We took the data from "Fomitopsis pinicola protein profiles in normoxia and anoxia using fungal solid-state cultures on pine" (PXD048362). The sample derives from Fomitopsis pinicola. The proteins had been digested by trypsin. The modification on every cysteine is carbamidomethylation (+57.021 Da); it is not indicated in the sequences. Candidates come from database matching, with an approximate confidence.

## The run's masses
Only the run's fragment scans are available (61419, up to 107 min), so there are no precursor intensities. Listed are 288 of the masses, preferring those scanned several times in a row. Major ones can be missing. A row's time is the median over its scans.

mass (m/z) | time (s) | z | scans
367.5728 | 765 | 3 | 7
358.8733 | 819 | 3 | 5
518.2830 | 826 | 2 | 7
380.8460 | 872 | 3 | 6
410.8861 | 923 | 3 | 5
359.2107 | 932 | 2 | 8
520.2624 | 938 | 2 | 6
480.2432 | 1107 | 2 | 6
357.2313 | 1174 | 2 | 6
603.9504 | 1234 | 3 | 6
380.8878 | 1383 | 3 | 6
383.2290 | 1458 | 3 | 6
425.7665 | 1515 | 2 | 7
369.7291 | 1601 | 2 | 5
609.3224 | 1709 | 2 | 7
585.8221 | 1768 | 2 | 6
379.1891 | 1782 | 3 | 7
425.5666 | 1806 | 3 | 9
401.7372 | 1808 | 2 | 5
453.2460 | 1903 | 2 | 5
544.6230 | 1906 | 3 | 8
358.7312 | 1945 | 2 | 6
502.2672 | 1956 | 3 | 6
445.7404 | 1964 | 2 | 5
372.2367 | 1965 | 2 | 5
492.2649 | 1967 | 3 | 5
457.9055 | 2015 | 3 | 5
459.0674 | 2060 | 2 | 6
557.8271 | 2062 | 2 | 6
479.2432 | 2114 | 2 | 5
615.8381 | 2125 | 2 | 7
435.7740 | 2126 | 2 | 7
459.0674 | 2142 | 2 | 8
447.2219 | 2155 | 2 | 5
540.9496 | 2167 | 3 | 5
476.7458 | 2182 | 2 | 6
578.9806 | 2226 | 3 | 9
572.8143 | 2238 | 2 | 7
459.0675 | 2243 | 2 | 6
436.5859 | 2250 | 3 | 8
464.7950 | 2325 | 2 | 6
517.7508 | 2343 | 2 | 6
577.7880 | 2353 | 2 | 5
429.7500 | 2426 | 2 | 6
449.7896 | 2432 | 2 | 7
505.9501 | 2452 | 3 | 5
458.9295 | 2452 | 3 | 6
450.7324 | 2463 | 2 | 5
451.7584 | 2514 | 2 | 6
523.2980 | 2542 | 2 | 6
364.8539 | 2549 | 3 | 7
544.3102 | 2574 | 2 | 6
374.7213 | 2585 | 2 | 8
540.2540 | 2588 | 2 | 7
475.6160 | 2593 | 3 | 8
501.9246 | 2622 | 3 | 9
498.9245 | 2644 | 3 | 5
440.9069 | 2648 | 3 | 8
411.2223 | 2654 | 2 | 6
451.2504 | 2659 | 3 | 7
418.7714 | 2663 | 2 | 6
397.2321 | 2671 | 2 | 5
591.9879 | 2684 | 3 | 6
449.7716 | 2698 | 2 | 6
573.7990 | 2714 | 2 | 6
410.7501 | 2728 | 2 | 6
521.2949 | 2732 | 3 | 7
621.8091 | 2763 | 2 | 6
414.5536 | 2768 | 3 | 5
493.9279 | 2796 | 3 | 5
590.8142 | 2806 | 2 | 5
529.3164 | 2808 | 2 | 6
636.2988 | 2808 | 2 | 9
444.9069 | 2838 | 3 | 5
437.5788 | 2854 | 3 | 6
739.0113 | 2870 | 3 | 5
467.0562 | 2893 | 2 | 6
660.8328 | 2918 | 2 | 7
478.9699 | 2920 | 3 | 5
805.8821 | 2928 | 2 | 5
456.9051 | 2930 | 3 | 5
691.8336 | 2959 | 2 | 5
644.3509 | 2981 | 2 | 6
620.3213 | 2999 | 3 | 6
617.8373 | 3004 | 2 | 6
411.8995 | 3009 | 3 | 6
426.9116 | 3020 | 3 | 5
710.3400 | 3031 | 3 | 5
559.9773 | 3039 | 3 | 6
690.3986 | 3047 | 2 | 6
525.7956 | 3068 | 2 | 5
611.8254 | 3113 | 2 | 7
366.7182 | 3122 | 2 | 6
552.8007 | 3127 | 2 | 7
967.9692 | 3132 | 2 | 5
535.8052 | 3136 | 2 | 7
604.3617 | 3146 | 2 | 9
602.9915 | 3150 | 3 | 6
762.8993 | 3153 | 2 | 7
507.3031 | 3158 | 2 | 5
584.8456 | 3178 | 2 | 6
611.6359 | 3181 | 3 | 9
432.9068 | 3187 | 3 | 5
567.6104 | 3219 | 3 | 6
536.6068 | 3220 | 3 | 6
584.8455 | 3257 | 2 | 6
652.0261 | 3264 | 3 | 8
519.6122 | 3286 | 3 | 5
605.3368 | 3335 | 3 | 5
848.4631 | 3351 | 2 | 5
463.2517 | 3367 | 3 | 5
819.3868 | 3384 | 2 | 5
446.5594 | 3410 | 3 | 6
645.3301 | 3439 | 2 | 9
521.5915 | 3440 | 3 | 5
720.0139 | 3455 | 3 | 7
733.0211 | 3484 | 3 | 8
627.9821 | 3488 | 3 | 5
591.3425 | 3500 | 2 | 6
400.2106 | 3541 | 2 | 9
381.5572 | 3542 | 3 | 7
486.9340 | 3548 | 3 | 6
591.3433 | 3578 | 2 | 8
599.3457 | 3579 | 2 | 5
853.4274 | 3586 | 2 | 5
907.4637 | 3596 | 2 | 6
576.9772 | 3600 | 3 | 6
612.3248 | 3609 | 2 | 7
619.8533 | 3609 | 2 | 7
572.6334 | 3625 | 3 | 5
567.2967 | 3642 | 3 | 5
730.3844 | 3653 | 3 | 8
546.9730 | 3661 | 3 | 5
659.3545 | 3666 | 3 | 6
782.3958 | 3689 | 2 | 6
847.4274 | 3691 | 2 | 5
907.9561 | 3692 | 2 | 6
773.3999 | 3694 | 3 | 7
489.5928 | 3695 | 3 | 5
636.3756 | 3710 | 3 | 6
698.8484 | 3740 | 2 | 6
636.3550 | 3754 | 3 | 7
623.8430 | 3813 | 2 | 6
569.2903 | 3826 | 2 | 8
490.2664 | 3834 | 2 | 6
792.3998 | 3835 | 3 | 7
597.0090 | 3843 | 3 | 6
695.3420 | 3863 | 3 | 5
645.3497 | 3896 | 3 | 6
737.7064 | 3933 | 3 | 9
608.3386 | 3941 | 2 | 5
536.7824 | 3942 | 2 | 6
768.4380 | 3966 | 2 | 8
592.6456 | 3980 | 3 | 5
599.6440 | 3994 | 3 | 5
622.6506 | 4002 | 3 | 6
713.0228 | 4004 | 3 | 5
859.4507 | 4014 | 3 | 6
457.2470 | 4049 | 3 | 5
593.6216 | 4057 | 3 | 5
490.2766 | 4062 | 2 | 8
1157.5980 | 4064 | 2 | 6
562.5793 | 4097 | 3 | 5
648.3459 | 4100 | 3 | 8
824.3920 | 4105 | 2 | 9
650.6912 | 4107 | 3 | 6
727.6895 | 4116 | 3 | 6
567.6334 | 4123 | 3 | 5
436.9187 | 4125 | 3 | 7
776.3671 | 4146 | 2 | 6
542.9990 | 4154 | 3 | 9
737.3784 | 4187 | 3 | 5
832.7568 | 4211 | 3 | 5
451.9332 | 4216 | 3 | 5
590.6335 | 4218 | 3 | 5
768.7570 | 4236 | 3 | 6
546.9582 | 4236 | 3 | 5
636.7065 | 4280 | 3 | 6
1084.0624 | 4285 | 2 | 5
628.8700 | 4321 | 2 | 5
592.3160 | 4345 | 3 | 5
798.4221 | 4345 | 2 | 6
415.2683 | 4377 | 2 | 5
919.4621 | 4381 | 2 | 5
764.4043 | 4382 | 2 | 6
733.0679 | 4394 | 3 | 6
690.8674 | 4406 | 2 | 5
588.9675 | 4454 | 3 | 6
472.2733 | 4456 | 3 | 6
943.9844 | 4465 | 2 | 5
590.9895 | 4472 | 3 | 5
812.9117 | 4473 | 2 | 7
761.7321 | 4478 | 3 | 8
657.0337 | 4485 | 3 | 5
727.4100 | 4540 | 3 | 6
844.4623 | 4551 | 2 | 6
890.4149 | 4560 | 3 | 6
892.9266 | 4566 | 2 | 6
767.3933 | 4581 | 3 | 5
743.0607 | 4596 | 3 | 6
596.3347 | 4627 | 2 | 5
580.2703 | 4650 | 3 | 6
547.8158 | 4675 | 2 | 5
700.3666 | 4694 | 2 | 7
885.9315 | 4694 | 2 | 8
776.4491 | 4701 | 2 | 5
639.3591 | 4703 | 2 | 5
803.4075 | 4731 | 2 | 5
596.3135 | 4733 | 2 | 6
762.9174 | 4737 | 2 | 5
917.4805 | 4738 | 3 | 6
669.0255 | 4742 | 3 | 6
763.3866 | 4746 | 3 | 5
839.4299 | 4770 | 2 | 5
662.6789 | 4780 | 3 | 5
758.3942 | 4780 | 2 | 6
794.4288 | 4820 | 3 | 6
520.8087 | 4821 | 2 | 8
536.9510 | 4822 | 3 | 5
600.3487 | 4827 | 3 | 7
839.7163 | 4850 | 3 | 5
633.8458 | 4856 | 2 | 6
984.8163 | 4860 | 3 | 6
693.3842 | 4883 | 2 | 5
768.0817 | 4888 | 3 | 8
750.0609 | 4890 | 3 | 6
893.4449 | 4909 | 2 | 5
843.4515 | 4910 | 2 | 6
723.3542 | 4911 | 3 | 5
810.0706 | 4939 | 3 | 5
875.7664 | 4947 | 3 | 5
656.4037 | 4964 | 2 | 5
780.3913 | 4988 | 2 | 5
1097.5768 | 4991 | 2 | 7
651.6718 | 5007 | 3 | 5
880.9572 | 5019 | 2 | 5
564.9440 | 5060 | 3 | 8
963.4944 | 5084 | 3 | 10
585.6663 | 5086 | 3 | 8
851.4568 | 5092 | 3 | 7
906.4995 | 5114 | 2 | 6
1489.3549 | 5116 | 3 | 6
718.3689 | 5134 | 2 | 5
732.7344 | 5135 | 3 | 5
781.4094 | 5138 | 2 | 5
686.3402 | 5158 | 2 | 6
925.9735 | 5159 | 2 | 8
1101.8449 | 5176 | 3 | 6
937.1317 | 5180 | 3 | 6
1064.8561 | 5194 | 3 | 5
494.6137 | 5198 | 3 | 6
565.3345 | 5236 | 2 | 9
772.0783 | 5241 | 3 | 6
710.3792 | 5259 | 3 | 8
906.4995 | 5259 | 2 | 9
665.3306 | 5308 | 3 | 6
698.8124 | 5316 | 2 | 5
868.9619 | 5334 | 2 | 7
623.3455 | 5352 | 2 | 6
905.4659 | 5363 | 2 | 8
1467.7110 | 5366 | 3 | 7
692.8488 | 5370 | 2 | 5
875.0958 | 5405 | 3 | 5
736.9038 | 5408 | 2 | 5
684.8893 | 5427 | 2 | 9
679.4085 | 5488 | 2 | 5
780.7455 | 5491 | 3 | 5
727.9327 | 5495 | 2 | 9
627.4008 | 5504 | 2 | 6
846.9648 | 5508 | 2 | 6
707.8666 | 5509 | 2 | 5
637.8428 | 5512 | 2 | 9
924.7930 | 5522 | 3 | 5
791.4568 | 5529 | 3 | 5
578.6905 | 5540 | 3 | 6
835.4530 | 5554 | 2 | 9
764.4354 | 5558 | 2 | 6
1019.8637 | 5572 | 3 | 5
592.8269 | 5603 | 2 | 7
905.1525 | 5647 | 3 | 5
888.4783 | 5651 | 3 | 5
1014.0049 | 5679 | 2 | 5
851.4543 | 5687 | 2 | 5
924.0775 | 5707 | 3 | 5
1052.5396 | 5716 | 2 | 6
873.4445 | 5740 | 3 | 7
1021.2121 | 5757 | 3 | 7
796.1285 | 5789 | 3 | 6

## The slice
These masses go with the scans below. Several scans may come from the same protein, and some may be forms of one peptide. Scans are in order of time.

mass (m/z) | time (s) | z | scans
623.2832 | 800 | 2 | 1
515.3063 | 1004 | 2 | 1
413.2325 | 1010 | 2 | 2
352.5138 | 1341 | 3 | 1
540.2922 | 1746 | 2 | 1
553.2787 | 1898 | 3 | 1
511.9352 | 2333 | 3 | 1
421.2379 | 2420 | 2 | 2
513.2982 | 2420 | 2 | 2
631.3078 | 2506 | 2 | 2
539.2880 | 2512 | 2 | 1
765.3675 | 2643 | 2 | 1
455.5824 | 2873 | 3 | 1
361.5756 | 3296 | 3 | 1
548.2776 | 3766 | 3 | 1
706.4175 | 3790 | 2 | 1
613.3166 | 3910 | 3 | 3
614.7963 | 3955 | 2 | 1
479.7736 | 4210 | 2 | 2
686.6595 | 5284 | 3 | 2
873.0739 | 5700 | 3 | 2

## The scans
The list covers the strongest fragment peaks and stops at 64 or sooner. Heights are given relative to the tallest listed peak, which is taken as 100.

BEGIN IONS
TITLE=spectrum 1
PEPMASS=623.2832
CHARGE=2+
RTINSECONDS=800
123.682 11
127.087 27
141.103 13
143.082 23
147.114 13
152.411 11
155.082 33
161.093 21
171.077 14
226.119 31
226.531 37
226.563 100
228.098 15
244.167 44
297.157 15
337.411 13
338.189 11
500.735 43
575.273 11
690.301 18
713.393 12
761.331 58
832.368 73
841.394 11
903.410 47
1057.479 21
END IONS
Ranking: {"STGPAAADDDTPK": "99%"}
Labelled peaks: {"y1 +K": 147.114, "y2 +P": 244.167, "y5 +DDT": 575.273, "y6 +D": 690.301, "y7 +A": 761.331, "y8 +A": 832.368, "y9 +A": 903.410, "y10 2+ +P": 500.735, "y11 +G": 1057.479, "b2-H2O": 171.077, "b3-H2O": 228.098, "a2": 161.093, "int GP-CO": 127.087, "int AA": 143.082, "int GP": 155.082, "int GPA": 226.119, "int GPAA": 297.157}

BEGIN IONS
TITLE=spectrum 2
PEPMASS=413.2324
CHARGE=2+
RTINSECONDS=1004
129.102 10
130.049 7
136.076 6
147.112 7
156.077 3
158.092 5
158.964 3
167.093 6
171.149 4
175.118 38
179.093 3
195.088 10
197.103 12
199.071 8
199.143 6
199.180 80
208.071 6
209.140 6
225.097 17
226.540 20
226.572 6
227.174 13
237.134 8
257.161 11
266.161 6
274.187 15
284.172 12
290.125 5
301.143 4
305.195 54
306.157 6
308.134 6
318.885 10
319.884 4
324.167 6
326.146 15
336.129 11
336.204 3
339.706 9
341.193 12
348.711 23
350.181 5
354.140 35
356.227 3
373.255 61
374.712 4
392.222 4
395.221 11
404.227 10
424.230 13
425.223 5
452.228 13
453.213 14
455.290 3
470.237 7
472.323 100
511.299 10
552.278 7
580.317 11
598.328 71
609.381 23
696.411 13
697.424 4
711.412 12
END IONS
Ranking: {"[Acetyl]-SSHVVVR": "99%"}
Labelled peaks: {"y1 +R": 175.118, "y2 +V": 274.187, "y3 +V": 373.255, "y4 +V": 472.323, "y5 +H": 609.381, "y5 2+": 305.195, "y6 +S": 696.411, "y6 2+": 348.711, "b1 +[Acetyl]-S": 130.049, "b3 +SH": 354.140, "b5 +VV": 552.278, "y1-NH3": 158.092, "y2-NH3": 257.161, "y3-NH3": 356.227, "y6-H2O 2+": 339.706, "b2-H2O": 199.071, "b3-H2O": 336.129, "a3": 326.146, "precursor-H2O 2+": 404.227, "int VV-CO": 171.149, "int SH-CO": 197.103, "int VV": 199.143, "int HV-CO": 209.140, "int SH": 225.097, "int HV": 237.134, "int SHV-H2O": 306.157, "int SHV": 324.167, "int HVV": 336.204}
Apparently also in the isolation window: LISGIGHK [z=2] - y1 147.112, b2 227.174, y2 284.172, y3 341.193, y5 511.299, y6 598.328, y7 711.412

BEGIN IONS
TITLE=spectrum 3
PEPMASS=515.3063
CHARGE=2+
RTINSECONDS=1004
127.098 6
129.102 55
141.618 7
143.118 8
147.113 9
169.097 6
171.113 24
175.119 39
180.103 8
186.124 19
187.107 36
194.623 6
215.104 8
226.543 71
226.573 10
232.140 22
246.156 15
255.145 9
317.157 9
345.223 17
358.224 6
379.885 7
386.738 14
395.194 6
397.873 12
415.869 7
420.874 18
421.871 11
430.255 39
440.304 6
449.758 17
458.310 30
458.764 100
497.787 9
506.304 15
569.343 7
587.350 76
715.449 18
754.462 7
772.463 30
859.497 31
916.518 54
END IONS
Ranking: {"IGSGKELVAR": "99%"}
Labelled peaks: {"y1 +R": 175.119, "y2 +A": 246.156, "y3 +V": 345.223, "y4 +L": 458.310, "y5 +E": 587.350, "y6 +K": 715.449, "y6 2+": 358.224, "y7 +G": 772.463, "y7 2+": 386.738, "y8 +S": 859.497, "y8 2+": 430.255, "y9 +G": 916.518, "y9 2+": 458.764, "b2 +IG": 171.113, "y5-H2O": 569.343, "y7-H2O": 754.462, "y9-H2O 2+": 449.758, "a2": 143.118, "precursor-H2O 2+": 506.304, "int GK": 186.124}

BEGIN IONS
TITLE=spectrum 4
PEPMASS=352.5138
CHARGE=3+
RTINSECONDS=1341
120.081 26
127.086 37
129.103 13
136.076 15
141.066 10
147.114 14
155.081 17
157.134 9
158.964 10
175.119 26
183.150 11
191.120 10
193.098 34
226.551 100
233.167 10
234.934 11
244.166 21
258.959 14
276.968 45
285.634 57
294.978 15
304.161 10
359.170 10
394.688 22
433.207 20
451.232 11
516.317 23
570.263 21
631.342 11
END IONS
Ranking: {"GPLAFHEER": "99%"}
Labelled peaks: {"y1 +R": 175.119, "y2 +E": 304.161, "y3 +E": 433.207, "y4 +H": 570.263, "y4 2+": 285.634, "y5 2+ +F": 359.170, "y6 2+ +A": 394.688, "y7 2+ +L": 451.232, "b2 +GP": 155.081, "a2": 127.086, "immonium F": 120.081}

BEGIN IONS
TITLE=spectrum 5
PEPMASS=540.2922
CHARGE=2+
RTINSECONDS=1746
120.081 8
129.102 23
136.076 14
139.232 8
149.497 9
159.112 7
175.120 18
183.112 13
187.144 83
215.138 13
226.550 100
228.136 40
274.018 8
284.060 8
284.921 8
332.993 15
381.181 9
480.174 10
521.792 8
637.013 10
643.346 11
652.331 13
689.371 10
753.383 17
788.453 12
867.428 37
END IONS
Ranking: {"LNVTGTIM[Oxidation]SK": "90%"}
Labelled peaks: {"y3 +M[Oxidation]SK": 381.181, "y6 +GTI": 652.331, "y7 +T": 753.383, "b2 +LN": 228.136, "y1-H2O": 129.102, "y8-CH4SO": 788.453}

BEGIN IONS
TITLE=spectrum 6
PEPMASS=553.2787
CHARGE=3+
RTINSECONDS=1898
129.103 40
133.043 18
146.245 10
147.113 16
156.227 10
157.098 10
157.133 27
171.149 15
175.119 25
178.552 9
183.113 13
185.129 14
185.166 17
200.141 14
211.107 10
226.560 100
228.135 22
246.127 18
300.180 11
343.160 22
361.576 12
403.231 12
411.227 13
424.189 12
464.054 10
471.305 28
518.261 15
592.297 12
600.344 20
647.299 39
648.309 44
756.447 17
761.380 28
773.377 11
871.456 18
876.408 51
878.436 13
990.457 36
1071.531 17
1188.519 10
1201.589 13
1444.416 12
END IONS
Ranking: {"LACLEEADGVEPARK": "99%"}
Labelled peaks: {"y1 +K": 147.113, "y4 +PAR": 471.305, "y5 +E": 600.344, "y7 +GV": 756.447, "y8 +D": 871.456, "y10 +EA": 1071.531, "b2 +LA": 185.129, "y1-H2O": 129.103, "a2": 157.133, "immonium C(cam)": 133.043}
Apparently also in the isolation window: LNDIEDVER [z=2] - y1 175.119, b2 228.135, b3 343.160, y3 403.231, y4 518.261, y5 647.299

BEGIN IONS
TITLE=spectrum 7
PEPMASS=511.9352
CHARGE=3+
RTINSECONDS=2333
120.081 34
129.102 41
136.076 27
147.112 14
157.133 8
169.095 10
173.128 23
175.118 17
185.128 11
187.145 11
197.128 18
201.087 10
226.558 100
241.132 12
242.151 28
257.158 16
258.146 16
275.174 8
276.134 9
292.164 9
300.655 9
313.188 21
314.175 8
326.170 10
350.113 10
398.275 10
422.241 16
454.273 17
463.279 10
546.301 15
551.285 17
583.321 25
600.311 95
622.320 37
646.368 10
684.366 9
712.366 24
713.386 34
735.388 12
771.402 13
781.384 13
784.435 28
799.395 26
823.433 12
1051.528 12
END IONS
Ranking: {"TRPVEESLAEFQK": "99%"}
Labelled peaks: {"y1 +K": 147.112, "y2 +Q": 275.174, "y3 +F": 422.241, "y4 +E": 551.285, "y5 +A": 622.320, "b4": 454.273, "b5 +E": 583.321, "b5 2+": 292.164, "b6 +E": 712.366, "b7 +S": 799.395, "y1-H2O": 129.102, "y2-NH3": 258.146, "b2-NH3": 241.132, "b7-H2O": 781.384, "a6": 684.366, "a7": 771.402, "int PVE": 326.170, "immonium F": 120.081}

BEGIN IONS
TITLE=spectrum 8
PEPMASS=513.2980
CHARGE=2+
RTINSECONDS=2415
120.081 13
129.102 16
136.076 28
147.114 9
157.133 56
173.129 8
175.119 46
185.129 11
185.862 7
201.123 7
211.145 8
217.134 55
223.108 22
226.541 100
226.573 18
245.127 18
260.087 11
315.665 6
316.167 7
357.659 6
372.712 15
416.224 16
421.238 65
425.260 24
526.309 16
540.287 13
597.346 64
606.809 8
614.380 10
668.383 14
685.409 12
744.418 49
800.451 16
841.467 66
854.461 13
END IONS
Ranking: {"ALPFATHLR": "99%"}
Labelled peaks: {"y1 +R": 175.119, "y3 +HL": 425.260, "y4 +T": 526.309, "y5 +A": 597.346, "y6 +F": 744.418, "y6 2+": 372.712, "y7 +P": 841.467, "y7 2+": 421.238, "b2 +AL": 185.129, "a2": 157.133, "int LP": 211.145, "int PF-CO": 217.134, "int PF": 245.127, "int PFA": 316.167, "immonium F": 120.081}

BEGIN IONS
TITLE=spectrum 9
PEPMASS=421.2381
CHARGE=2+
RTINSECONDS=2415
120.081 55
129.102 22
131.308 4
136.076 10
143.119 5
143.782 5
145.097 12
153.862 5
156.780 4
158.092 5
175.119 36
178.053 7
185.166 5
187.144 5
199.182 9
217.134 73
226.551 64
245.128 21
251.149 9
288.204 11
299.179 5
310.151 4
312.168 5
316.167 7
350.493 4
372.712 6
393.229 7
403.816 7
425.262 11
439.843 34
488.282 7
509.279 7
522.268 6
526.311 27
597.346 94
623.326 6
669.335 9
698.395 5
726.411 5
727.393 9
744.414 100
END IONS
Compared with scan 8, the neutral mass is about 184.12 Da lighter. Shared peaks include scan 8's y1, y3, y4, y5, y6 and y6 2+.
Ranking: {"PFATHLR": "99%"}
Labelled peaks: {"y1 +R": 175.119, "y2 +L": 288.204, "y3 +H": 425.262, "y4 +T": 526.311, "y5 +A": 597.346, "y5 2+": 299.179, "y6 +F": 744.414, "y6 2+": 372.712, "b2 +PF": 245.128, "b3 +A": 316.167, "y1-NH3": 158.092, "y4-NH3": 509.279, "y6-H2O": 726.411, "y6-NH3": 727.393, "a2": 217.134, "int HL": 251.149, "int ATH": 310.151, "immonium F": 120.081}

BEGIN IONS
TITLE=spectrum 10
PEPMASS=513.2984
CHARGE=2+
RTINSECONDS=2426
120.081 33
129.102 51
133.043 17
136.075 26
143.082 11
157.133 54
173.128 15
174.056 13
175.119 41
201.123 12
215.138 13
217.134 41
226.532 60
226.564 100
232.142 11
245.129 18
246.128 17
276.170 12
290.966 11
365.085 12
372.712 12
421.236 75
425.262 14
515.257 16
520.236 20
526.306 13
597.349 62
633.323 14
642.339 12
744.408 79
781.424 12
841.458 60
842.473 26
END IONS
The same precursor as scan 8 and at about the same time. The peaks in common include that scan's y1, y3, y4, y5, y6, y6 2+, y7 and y7 2+.
Ranking: {"ALPFATHLR": "99%"}
Labelled peaks: {"y1 +R": 175.119, "y3 +HL": 425.262, "y4 +T": 526.306, "y5 +A": 597.349, "y6 +F": 744.408, "y6 2+": 372.712, "y7 +P": 841.458, "y7 2+": 421.236, "a2": 157.133, "int PF-CO": 217.134, "int PF": 245.129, "immonium F": 120.081}

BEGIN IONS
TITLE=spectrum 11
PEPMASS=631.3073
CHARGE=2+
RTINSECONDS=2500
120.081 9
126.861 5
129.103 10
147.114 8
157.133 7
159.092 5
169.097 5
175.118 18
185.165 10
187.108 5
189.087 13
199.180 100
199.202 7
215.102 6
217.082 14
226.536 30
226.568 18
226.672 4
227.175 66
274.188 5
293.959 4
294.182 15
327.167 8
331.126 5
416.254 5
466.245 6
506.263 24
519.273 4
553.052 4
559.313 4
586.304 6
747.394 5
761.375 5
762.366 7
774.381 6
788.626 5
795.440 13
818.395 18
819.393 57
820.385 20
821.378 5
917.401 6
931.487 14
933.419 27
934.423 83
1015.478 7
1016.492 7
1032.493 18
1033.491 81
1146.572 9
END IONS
Ranking: {"SENPSAAVPDFK": "90%"}
Labelled peaks: {"y1 +K": 147.114, "y2 +F": 294.182, "y4 +PD": 506.263, "y7 +AAV": 747.394, "y9 +PS": 931.487, "y9 2+": 466.245, "b2 +SE": 217.082, "b3 +N": 331.126, "y1-H2O": 129.103, "a2": 189.087, "immonium F": 120.081}
Apparently also in the isolation window: LLVDGNQNMVR [z=2] - y1 175.118, b2 227.175, y2 274.188, y4 519.273, y6 761.375, y7 818.395, y8 933.419, y9 1032.493

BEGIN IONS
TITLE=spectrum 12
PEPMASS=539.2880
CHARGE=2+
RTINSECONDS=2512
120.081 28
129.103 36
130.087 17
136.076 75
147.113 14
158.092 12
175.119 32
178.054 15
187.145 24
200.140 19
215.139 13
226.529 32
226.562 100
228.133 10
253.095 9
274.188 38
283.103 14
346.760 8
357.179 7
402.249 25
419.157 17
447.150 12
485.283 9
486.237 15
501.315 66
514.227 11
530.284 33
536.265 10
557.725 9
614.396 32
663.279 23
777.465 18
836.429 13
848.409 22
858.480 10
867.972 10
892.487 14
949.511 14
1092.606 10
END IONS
Ranking: {"QGDYIVLNR": "99%"}
Labelled peaks: {"y1 +R": 175.119, "y3 +LN": 402.249, "y4 +V": 501.315, "y5 +I": 614.396, "y6 +Y": 777.465, "y7 +D": 892.487, "y8 +G": 949.511, "b3-H2O": 283.103, "b4-NH3": 447.150, "a2": 158.092, "precursor-H2O 2+": 530.284, "immonium Y": 136.076}

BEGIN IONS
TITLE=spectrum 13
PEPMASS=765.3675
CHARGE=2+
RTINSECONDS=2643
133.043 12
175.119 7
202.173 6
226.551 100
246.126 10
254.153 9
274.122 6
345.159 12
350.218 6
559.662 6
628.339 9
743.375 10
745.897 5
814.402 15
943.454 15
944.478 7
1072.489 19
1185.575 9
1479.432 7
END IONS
Compared with scan 6, this peptide measures about 128.09 Da lighter. Shifted by that mass: scan 6's y7 to 628.339 (y6 here), y8 to 743.375 (y7 here), y10 to 943.454 (y9 here).
Ranking: {"LACLEEADGVEPAR": "99%"}
Labelled peaks: {"y1 +R": 175.119, "y6": 628.339, "y7 +D": 743.375, "y8 +A": 814.402, "y9 +E": 943.454, "y10 +E": 1072.489, "y11 +L": 1185.575, "b3 +LAC": 345.159, "immonium C(cam)": 133.043}

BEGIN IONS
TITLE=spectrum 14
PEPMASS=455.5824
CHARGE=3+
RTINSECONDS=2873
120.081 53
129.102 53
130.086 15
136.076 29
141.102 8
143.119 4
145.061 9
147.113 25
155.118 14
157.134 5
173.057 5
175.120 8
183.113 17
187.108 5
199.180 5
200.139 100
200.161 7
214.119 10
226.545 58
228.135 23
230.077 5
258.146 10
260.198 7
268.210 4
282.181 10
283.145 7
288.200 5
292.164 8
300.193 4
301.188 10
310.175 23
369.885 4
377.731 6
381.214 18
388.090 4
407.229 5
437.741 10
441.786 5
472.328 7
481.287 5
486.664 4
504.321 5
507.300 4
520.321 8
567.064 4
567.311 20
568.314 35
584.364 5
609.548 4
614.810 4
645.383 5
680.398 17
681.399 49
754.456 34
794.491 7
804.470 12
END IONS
Ranking: {"DGFYKPGQAILR": "99%"}
Labelled peaks: {"y1 +R": 175.120, "y2 +L": 288.200, "y4 +AI": 472.328, "y7 +PGQ": 754.456, "y7 2+": 377.731, "y8 2+ +K": 441.786, "b2 +DG": 173.057, "a2": 145.061, "immonium F": 120.081, "immonium Y": 136.076}

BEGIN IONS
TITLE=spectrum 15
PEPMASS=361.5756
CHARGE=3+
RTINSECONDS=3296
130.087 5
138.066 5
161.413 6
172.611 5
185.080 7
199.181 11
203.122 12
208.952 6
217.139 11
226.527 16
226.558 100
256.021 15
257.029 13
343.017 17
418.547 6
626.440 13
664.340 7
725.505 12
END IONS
Ranking: {"LLMVLRPLK": "90%"}
Labelled peaks: {"y5": 626.440, "y6 +V": 725.505, "y1-NH3": 130.087, "a2": 199.181}

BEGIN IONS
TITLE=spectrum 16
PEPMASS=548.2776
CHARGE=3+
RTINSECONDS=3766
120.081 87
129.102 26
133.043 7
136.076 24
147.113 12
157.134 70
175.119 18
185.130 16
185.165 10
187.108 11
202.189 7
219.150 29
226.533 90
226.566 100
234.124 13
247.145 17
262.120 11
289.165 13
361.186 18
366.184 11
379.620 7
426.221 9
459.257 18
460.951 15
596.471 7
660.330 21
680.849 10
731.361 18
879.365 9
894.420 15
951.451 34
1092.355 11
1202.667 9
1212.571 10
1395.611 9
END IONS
Ranking: {"AIFVNFGYAAYHGGR": "99%"}
Labelled peaks: {"y1 +R": 175.119, "y3 +GG": 289.165, "y4 +H": 426.221, "y6 +AY": 660.330, "y7 +A": 731.361, "y7 2+": 366.184, "y8 +Y": 894.420, "y9 +G": 951.451, "y11 +NF": 1212.571, "b2 +AI": 185.130, "a2": 157.134, "int FV-CO": 219.150, "int NF-CO": 234.124, "int FV": 247.145, "int NF": 262.120, "int FVN": 361.186, "immonium F": 120.081, "immonium Y": 136.076}

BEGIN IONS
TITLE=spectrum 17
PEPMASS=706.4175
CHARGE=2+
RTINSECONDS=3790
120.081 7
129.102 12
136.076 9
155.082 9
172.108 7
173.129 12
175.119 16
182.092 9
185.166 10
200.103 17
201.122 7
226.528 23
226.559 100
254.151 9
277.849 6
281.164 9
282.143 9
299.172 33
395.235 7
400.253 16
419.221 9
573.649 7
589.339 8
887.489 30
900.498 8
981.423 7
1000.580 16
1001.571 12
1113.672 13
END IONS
Ranking: {"QAVLLANLAVQGSK": "90%"}
Labelled peaks: {"y4": 419.221, "y6 +AV": 589.339, "y9 +ANL": 887.489, "y10 +L": 1000.580, "y11 +L": 1113.672, "b2 +QA": 200.103, "b3 +V": 299.172, "y1-H2O": 129.102, "b2-H2O": 182.092, "b3-H2O": 281.164, "b3-NH3": 282.143, "b4-NH3": 395.235, "a2": 172.108}

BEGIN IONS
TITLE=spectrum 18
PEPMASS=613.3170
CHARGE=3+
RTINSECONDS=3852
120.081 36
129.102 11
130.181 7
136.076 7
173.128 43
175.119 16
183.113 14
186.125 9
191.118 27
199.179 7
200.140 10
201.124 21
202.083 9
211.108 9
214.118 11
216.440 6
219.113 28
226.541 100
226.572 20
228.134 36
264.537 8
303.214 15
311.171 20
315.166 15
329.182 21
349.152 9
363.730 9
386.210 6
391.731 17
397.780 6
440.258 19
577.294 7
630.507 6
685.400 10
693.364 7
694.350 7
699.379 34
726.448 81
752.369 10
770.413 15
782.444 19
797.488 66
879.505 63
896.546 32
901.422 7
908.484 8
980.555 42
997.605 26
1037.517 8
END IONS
Ranking: {"AFVQWVAEHAPSGSPVR": "90%"}
Labelled peaks: {"y1 +R": 175.119, "y3 2+ +PV": 186.125, "y7": 699.379, "y8 +A": 770.413, "b2 +AF": 219.113, "y4-H2O": 440.258, "y14-NH3 2+": 752.369, "a2": 191.118, "immonium F": 120.081}
Apparently also in the isolation window: LNTVAPLEVIR [z=2] - b2 228.134, b3 329.182, y6 726.448, y7 797.488, y9 997.605

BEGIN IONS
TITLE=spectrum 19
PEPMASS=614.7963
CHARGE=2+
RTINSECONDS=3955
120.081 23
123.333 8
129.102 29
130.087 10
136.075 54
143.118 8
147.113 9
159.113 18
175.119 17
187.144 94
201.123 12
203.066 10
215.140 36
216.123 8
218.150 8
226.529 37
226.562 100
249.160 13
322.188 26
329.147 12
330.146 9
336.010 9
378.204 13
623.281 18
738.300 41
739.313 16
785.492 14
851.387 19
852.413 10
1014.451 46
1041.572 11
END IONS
Ranking: {"TLYIDADDFR": "99%"}
Labelled peaks: {"y1 +R": 175.119, "y2 +F": 322.188, "y5 +ADD": 623.281, "y6 +D": 738.300, "y7 +I": 851.387, "y8 +Y": 1014.451, "b2 +TL": 215.140, "b3 +Y": 378.204, "a2": 187.144, "immonium F": 120.081, "immonium Y": 136.075}

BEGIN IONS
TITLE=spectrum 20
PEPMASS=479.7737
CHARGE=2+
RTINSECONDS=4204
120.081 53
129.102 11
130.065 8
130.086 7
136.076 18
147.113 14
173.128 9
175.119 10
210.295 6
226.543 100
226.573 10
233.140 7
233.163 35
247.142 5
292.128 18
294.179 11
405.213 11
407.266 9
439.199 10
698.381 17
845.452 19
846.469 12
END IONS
Ranking: {"IFYQLFK": "99%"}
Labelled peaks: {"y1 +K": 147.113, "y2 +F": 294.179, "y3 +L": 407.266, "y5 +YQ": 698.381, "y6 +F": 845.452, "y1-H2O": 129.102, "y1-NH3": 130.086, "a2": 233.163, "int YQ": 292.128, "int YQL": 405.213, "int FYQ": 439.199, "immonium F": 120.081, "immonium Y": 136.076}

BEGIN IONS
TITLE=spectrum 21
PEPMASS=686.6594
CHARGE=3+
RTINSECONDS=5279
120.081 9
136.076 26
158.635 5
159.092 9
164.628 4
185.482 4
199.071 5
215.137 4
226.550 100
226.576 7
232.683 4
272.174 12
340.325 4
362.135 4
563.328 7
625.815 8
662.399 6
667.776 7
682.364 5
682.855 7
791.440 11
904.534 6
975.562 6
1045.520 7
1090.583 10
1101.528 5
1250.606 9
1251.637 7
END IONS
Ranking: {"ESYEWLCDALEVYKPR": "99%"}
Labelled peaks: {"y2 +PR": 272.174, "y4 +YK": 563.328, "y5 +V": 662.399, "y6 +E": 791.440, "y7 +L": 904.534, "y8 +A": 975.562, "y9 +D": 1090.583, "y10 +C": 1250.606, "y10 2+": 625.815, "y11 2+ +L": 682.364, "b2-H2O": 199.071, "b3-H2O": 362.135, "immonium Y": 136.076, "immonium W": 159.092}

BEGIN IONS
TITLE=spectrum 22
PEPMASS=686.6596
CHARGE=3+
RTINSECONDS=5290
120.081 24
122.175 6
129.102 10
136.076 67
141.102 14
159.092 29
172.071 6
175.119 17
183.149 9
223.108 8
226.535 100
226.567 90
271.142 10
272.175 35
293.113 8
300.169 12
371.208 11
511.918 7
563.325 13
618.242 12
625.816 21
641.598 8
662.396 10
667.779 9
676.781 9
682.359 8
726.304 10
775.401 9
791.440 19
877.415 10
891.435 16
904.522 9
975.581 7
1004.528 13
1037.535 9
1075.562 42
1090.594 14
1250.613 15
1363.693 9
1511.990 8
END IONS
The same precursor as scan 21 and at about the same time. Shared peaks include that scan's y5, y6, y7, y8, y9, y10, y10 2+ and y11 2+.
Ranking: {"ESYEWLCDALEVYKPR": "99%"}
Labelled peaks: {"y1 +R": 175.119, "y2 +P": 272.175, "y4 +YK": 563.325, "y5 +V": 662.396, "y6 +E": 791.440, "y7 +L": 904.522, "y8 +A": 975.581, "y9 +D": 1090.594, "y10 +C": 1250.613, "y10 2+": 625.816, "y11 +L": 1363.693, "y11 2+": 682.359, "y12 2+ +W": 775.401, "immonium Y": 136.076, "immonium W": 159.092}

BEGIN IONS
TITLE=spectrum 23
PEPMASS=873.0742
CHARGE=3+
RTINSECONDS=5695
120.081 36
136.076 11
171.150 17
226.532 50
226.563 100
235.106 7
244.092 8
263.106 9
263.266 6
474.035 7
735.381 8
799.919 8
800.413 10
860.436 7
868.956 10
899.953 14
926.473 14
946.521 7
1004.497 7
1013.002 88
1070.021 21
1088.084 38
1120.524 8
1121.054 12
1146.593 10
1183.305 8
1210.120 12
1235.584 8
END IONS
Ranking: {"FDDTNPEAEEGRYFESILETVR": "90%"}
Labelled peaks: {"y8": 946.521, "y12 2+": 735.381, "y13 2+ +E": 799.919, "y15 2+ +AE": 899.953, "y17 2+ +PE": 1013.002, "y18 2+ +N": 1070.021, "y19 2+ +T": 1120.524, "y21 2+ +DD": 1235.584, "b2 +FD": 263.106, "y17-NH3 2+": 1004.497, "a2": 235.106, "immonium F": 120.081, "immonium Y": 136.076}

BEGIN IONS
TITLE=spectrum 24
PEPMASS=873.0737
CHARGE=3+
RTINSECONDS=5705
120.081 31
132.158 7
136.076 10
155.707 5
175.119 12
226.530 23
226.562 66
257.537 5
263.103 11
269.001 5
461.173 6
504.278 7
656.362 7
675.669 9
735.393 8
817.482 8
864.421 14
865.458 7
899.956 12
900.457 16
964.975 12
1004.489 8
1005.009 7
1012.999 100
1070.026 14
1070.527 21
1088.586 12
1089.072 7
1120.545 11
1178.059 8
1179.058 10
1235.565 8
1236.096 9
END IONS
The same precursor as scan 23 and at about the same time. Shared peaks include scan 23's b2, y12 2+, y15 2+, y17 2+, y18 2+, y19 2+ and y21 2+.
Ranking: {"FDDTNPEAEEGRYFESILETVR": "99%"}
Labelled peaks: {"y1 +R": 175.119, "y4 +ETV": 504.278, "y7 +SIL": 817.482, "y12 2+": 735.393, "y15 2+ +AEE": 899.956, "y17 2+ +PE": 1012.999, "y18 2+ +N": 1070.026, "y19 2+ +T": 1120.545, "y20 2+ +D": 1178.059, "y21 2+ +D": 1235.565, "b2 +FD": 263.103, "y17-NH3 2+": 1004.489, "b4-H2O": 461.173, "immonium F": 120.081, "immonium Y": 136.076, "y15 2+ 13C": 900.457, "y18 2+ 13C": 1070.527}

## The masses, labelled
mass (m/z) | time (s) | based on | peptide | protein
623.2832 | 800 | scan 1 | STGPAAADDDTPK | glutamine--tRNA ligase (S8FQS4)
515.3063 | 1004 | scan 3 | IGSGKELVAR | Peptidase A1 domain-containing protein (S8FDJ0)
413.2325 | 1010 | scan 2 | [Acetyl]-SSHVVVR | Peptidase A1 domain-containing protein (S8FDJ0)
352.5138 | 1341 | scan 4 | GPLAFHEER | Peptidase A1 domain-containing protein (S8FDJ0)
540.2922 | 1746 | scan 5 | LNVTGTIM[Oxidation]SK | glutamine--tRNA ligase (S8FQS4)
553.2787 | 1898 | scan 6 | LACLEEADGVEPARK | glutamine--tRNA ligase (S8FQS4)
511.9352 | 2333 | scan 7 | TRPVEESLAEFQK | glutamine--tRNA ligase (S8FQS4)
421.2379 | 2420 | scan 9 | PFATHLR | Peptidase A1 domain-containing protein (S8FDJ0)
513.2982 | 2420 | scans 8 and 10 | ALPFATHLR | Peptidase A1 domain-containing protein (S8FDJ0)
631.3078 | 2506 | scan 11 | SENPSAAVPDFK | glutamine--tRNA ligase (S8FQS4)
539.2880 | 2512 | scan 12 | QGDYIVLNR | glutamine--tRNA ligase (S8FQS4)
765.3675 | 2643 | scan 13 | LACLEEADGVEPAR | glutamine--tRNA ligase (S8FQS4)
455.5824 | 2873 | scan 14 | DGFYKPGQAILR | glutamine--tRNA ligase (S8FQS4)
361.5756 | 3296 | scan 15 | LLMVLRPLK | glutamine--tRNA ligase (S8FQS4)
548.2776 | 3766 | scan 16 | AIFVNFGYAAYHGGR | glutamine--tRNA ligase (S8FQS4)
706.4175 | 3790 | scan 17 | QAVLLANLAVQGSK | glutamine--tRNA ligase (S8FQS4)
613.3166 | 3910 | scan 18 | AFVQWVAEHAPSGSPVR | glutamine--tRNA ligase (S8FQS4)
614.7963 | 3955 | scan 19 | TLYIDADDFR | glutamine--tRNA ligase (S8FQS4)
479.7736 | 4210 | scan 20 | IFYQLFK | glutamine--tRNA ligase (S8FQS4)
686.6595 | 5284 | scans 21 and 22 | ESYEWLCDALEVYKPR | glutamine--tRNA ligase (S8FQS4)
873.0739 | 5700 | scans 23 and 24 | FDDTNPEAEEGRYFESILETVR | glutamine--tRNA ligase (S8FQS4)

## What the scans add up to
- Scans 1, 5, 6, 7, 11, 12, 13, 14, 15, 16, 17, 18, 19, 20, 21, 22, 23 and 24: 16 peptides of glutamine--tRNA ligase (FOMPIDRAFT_1115624, S8FQS4, Fomitopsis schrenkii). These scans cover residues 58-71, 273-287, 292-313, 374-386, 389-400, 465-480, 487-496, 568-576, 611-620, 678-694, 700-718, 762-774 and 804-827 of its 839 residues.
- Scans 2, 3, 4, 8, 9 and 10: 5 peptides of Peptidase A1 domain-containing protein (FOMPIDRAFT_60461, S8FDJ0, Fomitopsis schrenkii). These scans cover residues 2-27 and 43-51 of its 435 residues.